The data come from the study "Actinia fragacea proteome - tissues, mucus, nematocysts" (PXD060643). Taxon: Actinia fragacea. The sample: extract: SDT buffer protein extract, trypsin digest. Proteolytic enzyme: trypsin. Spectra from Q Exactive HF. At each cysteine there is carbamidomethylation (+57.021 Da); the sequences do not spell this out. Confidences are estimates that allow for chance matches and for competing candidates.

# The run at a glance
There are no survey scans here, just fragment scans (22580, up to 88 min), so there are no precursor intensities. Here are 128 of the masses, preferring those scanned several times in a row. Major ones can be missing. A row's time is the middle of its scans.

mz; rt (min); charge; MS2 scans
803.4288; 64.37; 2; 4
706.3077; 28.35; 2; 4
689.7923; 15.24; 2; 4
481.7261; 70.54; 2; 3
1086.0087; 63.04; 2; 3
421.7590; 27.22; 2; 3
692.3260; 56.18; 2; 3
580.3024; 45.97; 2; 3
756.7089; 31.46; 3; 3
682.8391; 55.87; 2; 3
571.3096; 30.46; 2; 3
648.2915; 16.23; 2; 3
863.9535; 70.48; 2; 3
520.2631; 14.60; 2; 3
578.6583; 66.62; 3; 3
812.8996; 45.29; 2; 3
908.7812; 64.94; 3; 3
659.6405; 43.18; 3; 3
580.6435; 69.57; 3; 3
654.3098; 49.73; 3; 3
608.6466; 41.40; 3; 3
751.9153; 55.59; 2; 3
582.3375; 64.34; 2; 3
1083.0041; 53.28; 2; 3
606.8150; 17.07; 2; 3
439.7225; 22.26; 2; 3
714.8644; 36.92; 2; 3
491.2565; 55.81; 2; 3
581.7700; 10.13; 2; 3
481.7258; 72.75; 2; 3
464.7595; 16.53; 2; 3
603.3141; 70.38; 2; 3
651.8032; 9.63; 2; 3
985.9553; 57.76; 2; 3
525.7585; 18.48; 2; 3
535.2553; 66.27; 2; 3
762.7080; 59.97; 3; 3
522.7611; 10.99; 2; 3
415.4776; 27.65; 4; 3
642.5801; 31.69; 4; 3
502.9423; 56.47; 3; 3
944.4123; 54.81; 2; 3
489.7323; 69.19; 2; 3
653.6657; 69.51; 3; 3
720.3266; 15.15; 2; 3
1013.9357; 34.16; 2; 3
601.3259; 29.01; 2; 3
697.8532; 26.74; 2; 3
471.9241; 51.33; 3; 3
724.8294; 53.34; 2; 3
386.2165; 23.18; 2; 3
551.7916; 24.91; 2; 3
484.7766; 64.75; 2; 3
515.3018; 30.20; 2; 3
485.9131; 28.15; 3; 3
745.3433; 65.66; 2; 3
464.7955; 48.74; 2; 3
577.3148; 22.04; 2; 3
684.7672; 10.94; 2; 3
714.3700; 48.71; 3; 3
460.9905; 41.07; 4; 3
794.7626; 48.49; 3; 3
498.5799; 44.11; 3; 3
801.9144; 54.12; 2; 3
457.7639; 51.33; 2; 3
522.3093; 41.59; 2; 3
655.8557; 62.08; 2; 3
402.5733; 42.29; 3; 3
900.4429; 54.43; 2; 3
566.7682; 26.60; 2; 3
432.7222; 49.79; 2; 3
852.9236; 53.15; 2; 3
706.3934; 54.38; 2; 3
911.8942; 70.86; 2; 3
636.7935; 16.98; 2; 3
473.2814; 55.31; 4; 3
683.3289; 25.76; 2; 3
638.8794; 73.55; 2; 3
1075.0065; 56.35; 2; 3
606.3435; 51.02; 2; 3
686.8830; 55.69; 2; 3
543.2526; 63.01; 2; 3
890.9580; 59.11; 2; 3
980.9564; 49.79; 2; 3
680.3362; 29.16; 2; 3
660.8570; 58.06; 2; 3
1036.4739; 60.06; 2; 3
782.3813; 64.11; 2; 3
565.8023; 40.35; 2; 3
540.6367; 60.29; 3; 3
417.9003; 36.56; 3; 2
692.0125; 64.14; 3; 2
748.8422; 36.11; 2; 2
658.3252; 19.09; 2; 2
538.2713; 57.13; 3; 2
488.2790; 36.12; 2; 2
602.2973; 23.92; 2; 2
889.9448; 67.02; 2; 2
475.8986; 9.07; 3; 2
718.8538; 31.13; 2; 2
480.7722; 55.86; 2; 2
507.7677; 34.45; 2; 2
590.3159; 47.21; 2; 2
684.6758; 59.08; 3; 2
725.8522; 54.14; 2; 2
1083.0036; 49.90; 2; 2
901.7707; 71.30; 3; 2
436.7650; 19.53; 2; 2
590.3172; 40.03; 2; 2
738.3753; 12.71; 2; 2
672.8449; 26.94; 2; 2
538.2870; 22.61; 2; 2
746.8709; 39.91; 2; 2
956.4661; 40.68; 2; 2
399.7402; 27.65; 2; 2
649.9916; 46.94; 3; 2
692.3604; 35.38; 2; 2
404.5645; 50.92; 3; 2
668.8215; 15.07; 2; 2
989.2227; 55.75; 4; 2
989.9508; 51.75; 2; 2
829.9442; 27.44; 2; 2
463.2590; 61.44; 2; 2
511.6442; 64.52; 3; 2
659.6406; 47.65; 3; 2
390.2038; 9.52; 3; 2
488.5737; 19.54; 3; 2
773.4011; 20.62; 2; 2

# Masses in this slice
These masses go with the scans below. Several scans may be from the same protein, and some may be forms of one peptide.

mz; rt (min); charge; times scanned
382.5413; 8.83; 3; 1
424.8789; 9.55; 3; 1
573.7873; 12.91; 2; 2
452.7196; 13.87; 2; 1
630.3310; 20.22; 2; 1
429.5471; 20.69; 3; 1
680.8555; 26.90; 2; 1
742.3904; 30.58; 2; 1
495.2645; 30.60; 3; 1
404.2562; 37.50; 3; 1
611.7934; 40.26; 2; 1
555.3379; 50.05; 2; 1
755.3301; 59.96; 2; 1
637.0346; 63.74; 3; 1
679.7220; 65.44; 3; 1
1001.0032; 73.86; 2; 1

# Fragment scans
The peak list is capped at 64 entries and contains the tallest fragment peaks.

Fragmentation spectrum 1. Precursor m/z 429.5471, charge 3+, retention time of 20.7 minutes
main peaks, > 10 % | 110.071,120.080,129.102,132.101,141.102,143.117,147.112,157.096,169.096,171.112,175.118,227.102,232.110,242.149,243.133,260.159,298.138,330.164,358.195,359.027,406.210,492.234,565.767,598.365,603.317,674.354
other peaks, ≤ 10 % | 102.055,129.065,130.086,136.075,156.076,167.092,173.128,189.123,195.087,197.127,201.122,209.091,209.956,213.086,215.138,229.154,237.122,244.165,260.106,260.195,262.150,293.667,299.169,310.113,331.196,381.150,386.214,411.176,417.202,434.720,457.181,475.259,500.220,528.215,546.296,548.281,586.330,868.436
Best hit: GVFDGHAGANVSR, probability 99%
Protein: Protein phosphatase 1B-like (LOC116297018, A0A6P8HZY8, Actinia tenebrosa)
Peak annotations: 110.071 [immonium H]; 120.080 [immonium F]; 129.065 [int. AG]; 129.102 [a2]; 157.096 [b2]; 167.092 [int. GH-CO]; 175.118 [y1]; 195.087 [int. GH]; 262.150 [y2]; 310.113 [int. DGH]; 381.150 [int. DGHA]; 406.210 [y8++]; 434.720 [y9++]; 457.181 [int. FDGH]; 475.259 [y4]; 492.234 [y10++]; 546.296 [y5]; 565.767 [y11++]; 603.317 [y6]; 674.354 [y7]; 868.436 [y9]

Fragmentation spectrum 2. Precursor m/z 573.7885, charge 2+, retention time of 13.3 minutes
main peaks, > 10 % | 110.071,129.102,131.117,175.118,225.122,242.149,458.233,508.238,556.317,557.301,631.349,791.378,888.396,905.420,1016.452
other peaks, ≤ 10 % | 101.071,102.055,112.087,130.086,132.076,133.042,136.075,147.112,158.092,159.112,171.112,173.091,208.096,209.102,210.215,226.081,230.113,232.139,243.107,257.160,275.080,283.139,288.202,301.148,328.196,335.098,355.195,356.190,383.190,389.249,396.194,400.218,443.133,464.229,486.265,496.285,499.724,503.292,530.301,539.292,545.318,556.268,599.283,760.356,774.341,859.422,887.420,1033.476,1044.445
Best hit: IQNCGANTIR, probability 99%
Protein: T-complex protein 1 subunit gamma (LOC116306122, A0A6P8IY04, Actinia tenebrosa)
Peak annotations: 101.071 [immonium Q]; 112.087 [immonium R-NH3]; 133.042 [immonium C(cam)]; 158.092 [y1-NH3]; 175.118 [y1]; 225.122 [b2-NH3]; 242.149 [b2]; 243.107 [int. QN]; 275.080 [int. NC]; 288.202 [y2]; 328.196 [a3]; 356.190 [b3]; 389.249 [y3]; 396.194 [y7++]; 400.218 [int. ANTI]; 486.265 [y4-NH3]; 503.292 [y4]; 508.238 [y9-H2O++]; 556.317 [y5-H2O]; 557.301 [y5-NH3]; 631.349 [y6]; 791.378 [y7]; 888.396 [y8-NH3]; 905.420 [y8]; 1016.452 [y9-NH3]; 1033.476 [y9]

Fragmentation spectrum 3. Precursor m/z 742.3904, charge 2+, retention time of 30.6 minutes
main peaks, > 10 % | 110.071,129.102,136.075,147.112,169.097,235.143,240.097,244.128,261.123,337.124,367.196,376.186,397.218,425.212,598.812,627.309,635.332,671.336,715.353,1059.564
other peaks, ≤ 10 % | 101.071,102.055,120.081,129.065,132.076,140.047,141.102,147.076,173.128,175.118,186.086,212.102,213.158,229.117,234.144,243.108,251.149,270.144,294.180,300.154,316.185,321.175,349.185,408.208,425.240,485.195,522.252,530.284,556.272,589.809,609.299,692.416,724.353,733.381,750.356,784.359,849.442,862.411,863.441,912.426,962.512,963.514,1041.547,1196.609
Best hit: SSLHPVLDLNSSSK, probability 99%
Protein: Uncharacterized protein LOC116293405 (LOC116293405, A0A6P8HNS4, Actinia tenebrosa)
Peak annotations: 110.071 [immonium H]; 129.102 [y1-H2O]; 147.076 [a2]; 147.112 [y1]; 213.158 [int. VL]; 229.117 [int. LD]; 234.144 [y2]; 251.149 [int. LH]; 270.144 [b3-H2O]; 321.175 [y3]; 397.218 [a4]; 408.208 [y4]; 425.212 [b4]; 425.240 [int. PVLD]; 522.252 [y5]; 530.284 [y10++]; 589.809 [y11-H2O++]; 598.812 [y11++]; 635.332 [y6]; 733.381 [prec-H2O++]; 750.356 [y7]; 849.442 [b8]; 863.441 [y8]; 1041.547 [y10-H2O]; 1059.564 [y10]; 1196.609 [y11]

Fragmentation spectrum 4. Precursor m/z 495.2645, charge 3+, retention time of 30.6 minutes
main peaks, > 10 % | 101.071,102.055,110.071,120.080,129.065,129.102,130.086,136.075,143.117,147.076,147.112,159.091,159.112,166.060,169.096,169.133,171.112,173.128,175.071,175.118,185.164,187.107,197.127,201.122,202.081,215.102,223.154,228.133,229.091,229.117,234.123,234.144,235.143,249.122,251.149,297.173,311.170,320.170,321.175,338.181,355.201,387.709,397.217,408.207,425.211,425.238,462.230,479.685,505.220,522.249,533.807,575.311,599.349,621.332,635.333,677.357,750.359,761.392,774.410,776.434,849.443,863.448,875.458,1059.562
The same neutral mass as scan 3, in a different charge state and at about the same time. The peaks in common include scan 3's y2, y3, y4, y5, y6, y7, y8 and y10.
Best hit: SSLHPVLDLNSSSK, probability 99%
Protein: Uncharacterized protein LOC116293405 (LOC116293405, A0A6P8HNS4, Actinia tenebrosa)
Peak annotations: 110.071 [immonium H]; 129.102 [y1-H2O]; 130.086 [y1-NH3]; 147.076 [a2]; 147.112 [y1]; 175.071 [b2]; 234.144 [y2]; 311.170 [b6++]; 320.170 [int. SLH-H2O]; 321.175 [y3]; 338.181 [int. SLH]; 397.217 [a4]; 408.207 [y4]; 425.211 [b4]; 425.238 [int. PVLD]; 505.220 [y5-NH3]; 522.249 [y5]; 621.332 [b6]; 635.333 [y6]; 750.359 [y7]; 849.443 [b8]; 863.448 [y8]; 1059.562 [y10]

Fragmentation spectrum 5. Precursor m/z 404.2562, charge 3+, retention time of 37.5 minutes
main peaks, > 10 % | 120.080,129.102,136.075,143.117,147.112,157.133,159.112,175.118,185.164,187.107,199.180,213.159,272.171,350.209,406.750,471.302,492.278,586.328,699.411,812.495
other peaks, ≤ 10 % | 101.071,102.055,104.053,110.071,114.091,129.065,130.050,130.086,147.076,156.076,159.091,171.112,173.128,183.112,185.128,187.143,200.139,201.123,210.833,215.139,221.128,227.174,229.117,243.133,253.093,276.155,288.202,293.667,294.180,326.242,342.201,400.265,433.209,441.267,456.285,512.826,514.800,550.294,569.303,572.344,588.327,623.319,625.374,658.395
Best hit: SVLVIIDAKPR, probability 99%
Protein: 26S proteasome non-ATPase regulatory subunit 7 (LOC116298975, A0A6P8I663, Actinia tenebrosa)
Peak annotations: 159.112 [a2]; 175.118 [y1]; 185.164 [int. VL-CO]; 187.107 [b2]; 199.180 [int. II-CO]; 200.139 [int. AK]; 201.123 [int. ID-CO]; 213.159 [int. VL]; 227.174 [int. II]; 229.117 [int. ID]; 272.171 [y2]; 293.667 [y5++]; 326.242 [int. LVI]; 342.201 [int. IID]; 350.209 [y6++]; 400.265 [y3]; 406.750 [y7++]; 441.267 [int. VIID]; 456.285 [y8++]; 471.302 [y4]; 512.826 [y9++]; 569.303 [y5-NH3]; 586.328 [y5]; 699.411 [y6]; 812.495 [y7]

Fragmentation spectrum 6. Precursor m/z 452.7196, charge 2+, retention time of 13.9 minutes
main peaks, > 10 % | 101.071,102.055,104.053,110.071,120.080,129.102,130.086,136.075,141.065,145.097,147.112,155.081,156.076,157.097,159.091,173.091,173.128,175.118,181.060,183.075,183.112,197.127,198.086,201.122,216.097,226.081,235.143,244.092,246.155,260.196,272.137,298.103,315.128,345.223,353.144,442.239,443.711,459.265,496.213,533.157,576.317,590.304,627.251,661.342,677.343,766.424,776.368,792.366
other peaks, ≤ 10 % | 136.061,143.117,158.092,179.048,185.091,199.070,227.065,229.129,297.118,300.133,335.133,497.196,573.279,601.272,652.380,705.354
Best hit: QDAMNVAR, probability 99%
Protein: T-complex protein 1 subunit gamma (LOC116306122, A0A6P8IY04, Actinia tenebrosa)
Peak annotations: 101.071 [a1]; 104.053 [immonium M]; 158.092 [y1-NH3]; 175.118 [y1]; 216.097 [a2]; 226.081 [b2-H2O]; 227.065 [b2-NH3]; 229.129 [y2-NH3]; 244.092 [b2]; 246.155 [y2]; 297.118 [b3-H2O]; 298.103 [b3-NH3]; 315.128 [b3]; 345.223 [y3]; 442.239 [y4-NH3]; 443.711 [prec-H2O++]; 459.265 [y4]; 573.279 [y5-NH3]; 590.304 [y5]; 661.342 [y6]; 776.368 [y7]

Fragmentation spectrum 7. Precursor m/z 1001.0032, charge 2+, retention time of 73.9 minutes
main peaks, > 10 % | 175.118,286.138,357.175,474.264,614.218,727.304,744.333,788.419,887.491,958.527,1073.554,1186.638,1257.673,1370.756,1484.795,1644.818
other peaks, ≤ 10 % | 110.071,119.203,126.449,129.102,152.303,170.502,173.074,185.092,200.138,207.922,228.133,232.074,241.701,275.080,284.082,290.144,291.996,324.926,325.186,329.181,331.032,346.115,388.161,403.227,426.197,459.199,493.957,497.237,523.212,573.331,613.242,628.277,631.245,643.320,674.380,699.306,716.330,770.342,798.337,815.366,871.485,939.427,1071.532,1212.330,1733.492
Best hit: GDLACNIALDAVNTVALDR, probability 99%
Protein: T-complex protein 1 subunit gamma (LOC116306122, A0A6P8IY04, Actinia tenebrosa)
Peak annotations: 175.118 [y1]; 200.138 [int. NI-CO]; 228.133 [int. NI]; 232.074 [int. AC]; 275.080 [int. CN]; 286.138 [b3]; 290.144 [y2]; 329.181 [a4]; 346.115 [int. ACN]; 357.175 [b4]; 388.161 [int. CNI]; 403.227 [y3]; 459.199 [int. LACN]; 474.264 [y4]; 573.331 [y5]; 613.242 [b6-H2O]; 614.218 [b6-NH3]; 631.245 [b6]; 674.380 [y6]; 727.304 [b7-NH3]; 744.333 [b7]; 788.419 [y7]; 798.337 [b8-NH3]; 815.366 [b8]; 887.491 [y8]; 958.527 [y9]; 1073.554 [y10]; 1186.638 [y11]; 1257.673 [y12]; 1370.756 [y13]; 1484.795 [y14]; 1644.818 [y15]

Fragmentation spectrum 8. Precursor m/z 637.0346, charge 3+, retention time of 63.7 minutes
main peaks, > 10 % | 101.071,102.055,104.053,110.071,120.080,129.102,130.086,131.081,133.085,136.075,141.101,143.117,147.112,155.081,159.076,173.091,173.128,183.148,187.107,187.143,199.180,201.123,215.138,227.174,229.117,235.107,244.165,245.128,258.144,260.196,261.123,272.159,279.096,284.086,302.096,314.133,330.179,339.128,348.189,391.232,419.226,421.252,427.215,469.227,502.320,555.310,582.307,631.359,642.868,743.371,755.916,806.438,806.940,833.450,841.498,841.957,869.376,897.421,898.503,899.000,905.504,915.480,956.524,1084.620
Best hit: ILATPESIKPLDELLEK, probability 99%
Protein: Uncharacterized protein LOC116293405 (LOC116293405, A0A6P8HNS4, Actinia tenebrosa)
Peak annotations: 102.055 [immonium E]; 129.102 [y1-H2O]; 130.086 [y1-NH3]; 147.112 [y1]; 199.180 [a2]; 227.174 [b2]; 258.144 [y2-H2O]; 314.133 [int. PES]; 427.215 [int. PESI]; 502.320 [y4]; 555.310 [int. PESIK]; 631.359 [y5]; 642.868 [y11++]; 755.916 [y13++]; 806.438 [y14++]; 806.940 [y14++ iso1]; 833.450 [y15-NH3++]; 841.957 [y15++]; 898.503 [y16++]; 899.000 [y16++ iso1]; 956.524 [y8]; 1084.620 [y9]

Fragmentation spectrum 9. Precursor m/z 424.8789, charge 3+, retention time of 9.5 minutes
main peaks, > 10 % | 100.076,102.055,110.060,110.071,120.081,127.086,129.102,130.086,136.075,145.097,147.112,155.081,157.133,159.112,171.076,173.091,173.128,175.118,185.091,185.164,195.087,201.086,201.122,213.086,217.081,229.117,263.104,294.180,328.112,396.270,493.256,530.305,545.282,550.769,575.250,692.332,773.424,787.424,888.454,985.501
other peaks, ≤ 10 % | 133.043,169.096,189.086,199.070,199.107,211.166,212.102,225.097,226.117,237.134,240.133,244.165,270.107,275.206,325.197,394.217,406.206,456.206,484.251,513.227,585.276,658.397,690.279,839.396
Best hit: ATDPDDKHVFK, probability 99%
Protein: Collagen alpha-1(XII) chain-like isoform X1 (LOC116294037, A0A6P8HM18, Actinia tenebrosa)
Peak annotations: 110.071 [immonium H]; 120.081 [immonium F]; 129.102 [y1-H2O]; 130.086 [y1-NH3]; 145.097 [a2]; 147.112 [y1]; 155.081 [b2-H2O]; 173.091 [b2]; 270.107 [b3-H2O]; 294.180 [y2]; 328.112 [int. DPD]; 456.206 [int. PDDK]; 484.251 [y8-H2O++]; 493.256 [y8++]; 530.305 [y4]; 550.769 [y9++]; 658.397 [y5]; 692.332 [int. PDDKHV]; 773.424 [y6]; 888.454 [y7]; 985.501 [y8]

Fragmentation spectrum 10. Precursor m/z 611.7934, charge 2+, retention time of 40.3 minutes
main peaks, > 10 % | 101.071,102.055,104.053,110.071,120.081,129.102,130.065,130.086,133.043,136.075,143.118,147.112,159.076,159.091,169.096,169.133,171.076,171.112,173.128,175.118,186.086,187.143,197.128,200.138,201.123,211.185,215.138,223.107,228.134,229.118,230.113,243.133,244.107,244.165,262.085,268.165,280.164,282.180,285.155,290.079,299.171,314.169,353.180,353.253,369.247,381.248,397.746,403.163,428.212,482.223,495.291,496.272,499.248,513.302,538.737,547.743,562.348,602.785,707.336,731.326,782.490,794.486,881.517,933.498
Best hit: CELLDTCLAK, probability 55%
Protein: Protein phosphatase 1B-like (LOC116297018, A0A6P8HZY8, Actinia tenebrosa), if the peptide is right
Peak annotations: 102.055 [immonium E]; 129.102 [y1-H2O]; 130.086 [y1-NH3]; 133.043 [a1]; 147.112 [y1]; 200.138 [y2-H2O]; 201.123 [y2-NH3]; 262.085 [a2]; 290.079 [b2]; 403.163 [b3]; 602.785 [prec-H2O++]; 707.336 [y6]; 933.498 [y8]

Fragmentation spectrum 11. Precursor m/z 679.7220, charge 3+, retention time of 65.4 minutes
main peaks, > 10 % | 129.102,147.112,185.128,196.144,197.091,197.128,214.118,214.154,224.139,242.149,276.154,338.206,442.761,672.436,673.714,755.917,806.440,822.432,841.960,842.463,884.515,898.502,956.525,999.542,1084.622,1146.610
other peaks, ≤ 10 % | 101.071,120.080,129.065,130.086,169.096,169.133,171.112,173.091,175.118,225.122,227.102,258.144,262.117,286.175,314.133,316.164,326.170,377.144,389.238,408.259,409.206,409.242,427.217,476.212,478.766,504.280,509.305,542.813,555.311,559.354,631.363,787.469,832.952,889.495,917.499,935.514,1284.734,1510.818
Relative to scan 8, the neutral mass is about 128.06 Da heavier. The peaks in common include scan 8's y1, y5, y8, y9, y13++, y14++, y15++ and y16++.
Best hit: QILATPESIKPLDELLEK, probability 99%
Protein: Uncharacterized protein LOC116293405 (LOC116293405, A0A6P8HNS4, Actinia tenebrosa)
Peak annotations: 101.071 [a1]; 129.102 [y1-H2O]; 130.086 [y1-NH3]; 147.112 [y1]; 173.091 [int. AT]; 185.128 [int. LA]; 214.154 [a2]; 224.139 [b2-H2O]; 225.122 [b2-NH3]; 227.102 [int. PE]; 242.149 [b2]; 258.144 [y2-H2O]; 276.154 [y2]; 286.175 [int. LAT]; 314.133 [int. PES]; 326.170 [int. PLD]; 338.206 [b3-NH3]; 389.238 [y3]; 408.259 [b4-H2O]; 409.242 [b4-NH3]; 427.217 [int. PESI]; 478.766 [y8++]; 509.305 [b5-H2O]; 542.813 [y9++]; 555.311 [int. PESIK]; 631.363 [y5]; 673.714 [prec-H2O+++]; 755.917 [y13++]; 806.440 [y14++]; 822.432 [b8-H2O]; 832.952 [y15-H2O++]; 841.960 [y15++]; 842.463 [y15++ iso1]; 889.495 [y16-H2O++]; 898.502 [y16++]; 935.514 [b9-H2O]; 956.525 [y8]; 1084.622 [y9]; 1284.734 [y11]; 1510.818 [y13]

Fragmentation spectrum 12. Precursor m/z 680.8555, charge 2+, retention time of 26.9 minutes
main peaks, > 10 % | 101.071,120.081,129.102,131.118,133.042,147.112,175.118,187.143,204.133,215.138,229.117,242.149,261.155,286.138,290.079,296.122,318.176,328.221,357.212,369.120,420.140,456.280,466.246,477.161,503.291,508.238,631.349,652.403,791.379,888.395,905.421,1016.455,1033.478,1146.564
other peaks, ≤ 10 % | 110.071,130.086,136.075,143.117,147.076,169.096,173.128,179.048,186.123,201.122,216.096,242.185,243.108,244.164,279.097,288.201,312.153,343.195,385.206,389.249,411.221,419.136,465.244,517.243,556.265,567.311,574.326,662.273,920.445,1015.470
Against scan 2, this peptide measures about 214.13 Da heavier. Recurring here: that scan's y1, y2, y3, y4, y6, y7, y8 and y9. Shifted by that mass: that scan's b2 to 456.280 (b4 here).
Best hit: TLIQNCGANTIR, probability 99%
Protein: T-complex protein 1 subunit gamma (LOC116306122, A0A6P8IY04, Actinia tenebrosa)
Peak annotations: 101.071 [immonium Q]; 133.042 [immonium C(cam)]; 175.118 [y1]; 187.143 [a2]; 215.138 [b2]; 216.096 [int. NT]; 242.149 [int. IQ]; 243.108 [int. QN]; 288.201 [y2]; 328.221 [b3]; 389.249 [y3]; 456.280 [b4]; 503.291 [y4]; 508.238 [y9-H2O++]; 517.243 [y9++]; 574.326 [y5]; 631.349 [y6]; 791.379 [y7]; 888.395 [y8-NH3]; 905.421 [y8]; 1015.470 [y9-H2O]; 1016.455 [y9-NH3]; 1033.478 [y9]; 1146.564 [y10]

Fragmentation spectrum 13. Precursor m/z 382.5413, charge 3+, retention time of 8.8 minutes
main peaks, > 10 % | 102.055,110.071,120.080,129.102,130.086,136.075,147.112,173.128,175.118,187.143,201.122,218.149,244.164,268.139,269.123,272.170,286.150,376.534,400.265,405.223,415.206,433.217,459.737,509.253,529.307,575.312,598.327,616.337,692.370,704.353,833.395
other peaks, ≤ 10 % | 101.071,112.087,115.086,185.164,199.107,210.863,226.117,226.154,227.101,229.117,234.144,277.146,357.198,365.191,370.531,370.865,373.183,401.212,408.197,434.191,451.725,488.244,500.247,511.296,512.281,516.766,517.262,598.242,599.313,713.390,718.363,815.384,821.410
Best hit: ERFPSERPK, probability 99%
Protein: Cleavage and polyadenylation specificity factor subunit CG7185-like isoform X1 (LOC116295457, A0A6P8HUZ3, Actinia tenebrosa)
Peak annotations: 102.055 [a1]; 112.087 [immonium R-NH3]; 120.080 [immonium F]; 129.102 [y1-H2O]; 130.086 [y1-NH3]; 147.112 [y1]; 226.154 [y2-H2O]; 244.164 [y2]; 268.139 [b2-H2O]; 269.123 [b2-NH3]; 286.150 [b2]; 357.198 [y6++]; 373.183 [int. SER]; 376.534 [prec-H2O+++]; 400.265 [y3]; 405.223 [a3]; 415.206 [b3-H2O]; 433.217 [b3]; 451.725 [b7++]; 500.247 [b8++]; 511.296 [y4-H2O]; 512.281 [y4-NH3]; 529.307 [y4]; 598.327 [y5-H2O]; 599.313 [y5-NH3]; 616.337 [y5]; 713.390 [y6]

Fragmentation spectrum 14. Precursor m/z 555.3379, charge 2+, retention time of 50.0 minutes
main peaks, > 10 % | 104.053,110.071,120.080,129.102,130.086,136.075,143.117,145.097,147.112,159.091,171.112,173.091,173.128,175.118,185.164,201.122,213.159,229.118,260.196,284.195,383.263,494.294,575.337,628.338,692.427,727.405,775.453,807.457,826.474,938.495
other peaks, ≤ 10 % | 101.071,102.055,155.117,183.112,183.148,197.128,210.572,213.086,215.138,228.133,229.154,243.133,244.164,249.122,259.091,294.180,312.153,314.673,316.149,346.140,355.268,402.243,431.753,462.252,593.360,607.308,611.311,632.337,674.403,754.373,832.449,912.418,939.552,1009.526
Best hit: GLIVVPENLR, probability 99%
Protein: Uncharacterized protein LOC116296119 (LOC116296119, A0A6P8I4U8, Actinia tenebrosa)
Peak annotations: 102.055 [immonium E]; 143.117 [a2]; 171.112 [b2]; 175.118 [y1]; 284.195 [b3]; 314.673 [y5++]; 355.268 [a4]; 383.263 [b4]; 402.243 [y3]; 611.311 [y5-NH3]; 628.338 [y5]; 727.405 [y6]; 826.474 [y7]; 939.552 [y8]

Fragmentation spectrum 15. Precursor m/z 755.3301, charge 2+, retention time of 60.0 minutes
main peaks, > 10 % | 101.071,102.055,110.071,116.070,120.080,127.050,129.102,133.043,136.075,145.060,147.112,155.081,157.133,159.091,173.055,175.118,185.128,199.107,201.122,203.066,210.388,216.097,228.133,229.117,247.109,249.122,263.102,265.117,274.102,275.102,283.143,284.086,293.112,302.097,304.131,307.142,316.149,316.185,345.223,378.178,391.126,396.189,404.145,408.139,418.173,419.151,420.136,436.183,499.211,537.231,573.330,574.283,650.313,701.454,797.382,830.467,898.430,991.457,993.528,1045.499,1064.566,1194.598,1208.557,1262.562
Best hit: GDEYFTFITECK, probability 99%
Protein: T-complex protein 1 subunit gamma (LOC116306122, A0A6P8IY04, Actinia tenebrosa)
Peak annotations: 102.055 [immonium E]; 120.080 [immonium F]; 129.102 [y1-H2O]; 133.043 [immonium C(cam)]; 136.075 [immonium Y]; 145.060 [a2]; 147.112 [y1]; 173.055 [b2]; 249.122 [int. FT]; 265.117 [int. EY-CO]; 274.102 [a3]; 275.102 [int. EY-H2O]; 284.086 [b3-H2O]; 293.112 [int. EY]; 302.097 [b3]; 307.142 [y2]; 378.178 [int. FTF-H2O]; 391.126 [int. TEC]; 396.189 [int. FTF]; 408.139 [int. DEY]; 418.173 [y3-H2O]; 436.183 [y3]; 537.231 [y4]; 650.313 [y5]; 797.382 [y6]; 898.430 [y7]; 1045.499 [y8]; 1208.557 [y9]

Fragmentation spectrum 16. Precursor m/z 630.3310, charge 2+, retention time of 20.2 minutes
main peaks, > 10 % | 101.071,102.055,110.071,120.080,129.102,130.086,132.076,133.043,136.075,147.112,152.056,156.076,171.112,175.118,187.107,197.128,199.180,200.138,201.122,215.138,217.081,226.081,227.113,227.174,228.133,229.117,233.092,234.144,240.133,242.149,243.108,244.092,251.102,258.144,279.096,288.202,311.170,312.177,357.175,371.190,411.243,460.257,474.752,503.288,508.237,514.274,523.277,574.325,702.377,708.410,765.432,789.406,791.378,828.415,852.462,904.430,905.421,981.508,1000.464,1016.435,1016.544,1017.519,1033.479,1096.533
Against scan 12, this peptide measures about 101.05 Da lighter. Shared peaks include that scan's y1, y2, y4, y5, y7, y8 and y9. Shifted by that mass: scan 12's b3 to 227.174 (b2 here).
Best hit: LIQNCGANTIR, probability 99%
Protein: T-complex protein 1 subunit gamma (LOC116306122, A0A6P8IY04, Actinia tenebrosa)
Peak annotations: 101.071 [immonium Q]; 133.043 [immonium C(cam)]; 175.118 [y1]; 199.180 [a2]; 227.174 [b2]; 243.108 [int. GAN]; 288.202 [y2]; 503.288 [y4]; 508.237 [y9-H2O++]; 574.325 [y5]; 791.378 [y7]; 905.421 [y8]; 1033.479 [y9]

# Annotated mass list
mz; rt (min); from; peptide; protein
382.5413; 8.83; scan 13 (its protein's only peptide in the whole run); ERFPSERPK; Cleavage and polyadenylation specificity factor subunit CG7185-like isoform X1 (A0A6P8HUZ3) (rests on one peptide)
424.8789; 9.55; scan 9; ATDPDDKHVFK; Collagen alpha-1(XII) chain-like isoform X1 (A0A6P8HM18)
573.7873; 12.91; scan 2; IQNCGANTIR; T-complex protein 1 subunit gamma (A0A6P8IY04)
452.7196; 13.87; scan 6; QDAMNVAR; T-complex protein 1 subunit gamma (A0A6P8IY04)
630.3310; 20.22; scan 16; LIQNCGANTIR; T-complex protein 1 subunit gamma (A0A6P8IY04)
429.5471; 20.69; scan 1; GVFDGHAGANVSR; Protein phosphatase 1B-like (A0A6P8HZY8)
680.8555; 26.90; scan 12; TLIQNCGANTIR; T-complex protein 1 subunit gamma (A0A6P8IY04)
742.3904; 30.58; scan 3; SSLHPVLDLNSSSK; Uncharacterized protein LOC116293405 (A0A6P8HNS4)
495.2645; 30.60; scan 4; SSLHPVLDLNSSSK; Uncharacterized protein LOC116293405 (A0A6P8HNS4)
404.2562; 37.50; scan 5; SVLVIIDAKPR; 26S proteasome non-ATPase regulatory subunit 7 (A0A6P8I663)
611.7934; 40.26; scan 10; CELLDTCLAK (uncertain); Protein phosphatase 1B-like (A0A6P8HZY8), if the peptide is right
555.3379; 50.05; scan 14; GLIVVPENLR; Uncharacterized protein LOC116296119 (A0A6P8I4U8)
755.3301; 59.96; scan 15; GDEYFTFITECK; T-complex protein 1 subunit gamma (A0A6P8IY04)
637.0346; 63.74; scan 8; ILATPESIKPLDELLEK; Uncharacterized protein LOC116293405 (A0A6P8HNS4)
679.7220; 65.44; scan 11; QILATPESIKPLDELLEK; Uncharacterized protein LOC116293405 (A0A6P8HNS4)
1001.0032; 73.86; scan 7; GDLACNIALDAVNTVALDR; T-complex protein 1 subunit gamma (A0A6P8IY04)

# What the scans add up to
- Scans 2, 6, 7, 12, 15 and 16: 6 peptides of T-complex protein 1 subunit gamma (LOC116306122, A0A6P8IY04, Actinia tenebrosa). These scans cover residues 166-184, 353-364, 389-396 and 447-458 of its 541 residues.
- Scans 3, 4, 8 and 11: 3 peptides of Uncharacterized protein LOC116293405 (LOC116293405, A0A6P8HNS4, Actinia tenebrosa). These scans cover residues 18-31 and 287-304 of its 468 residues.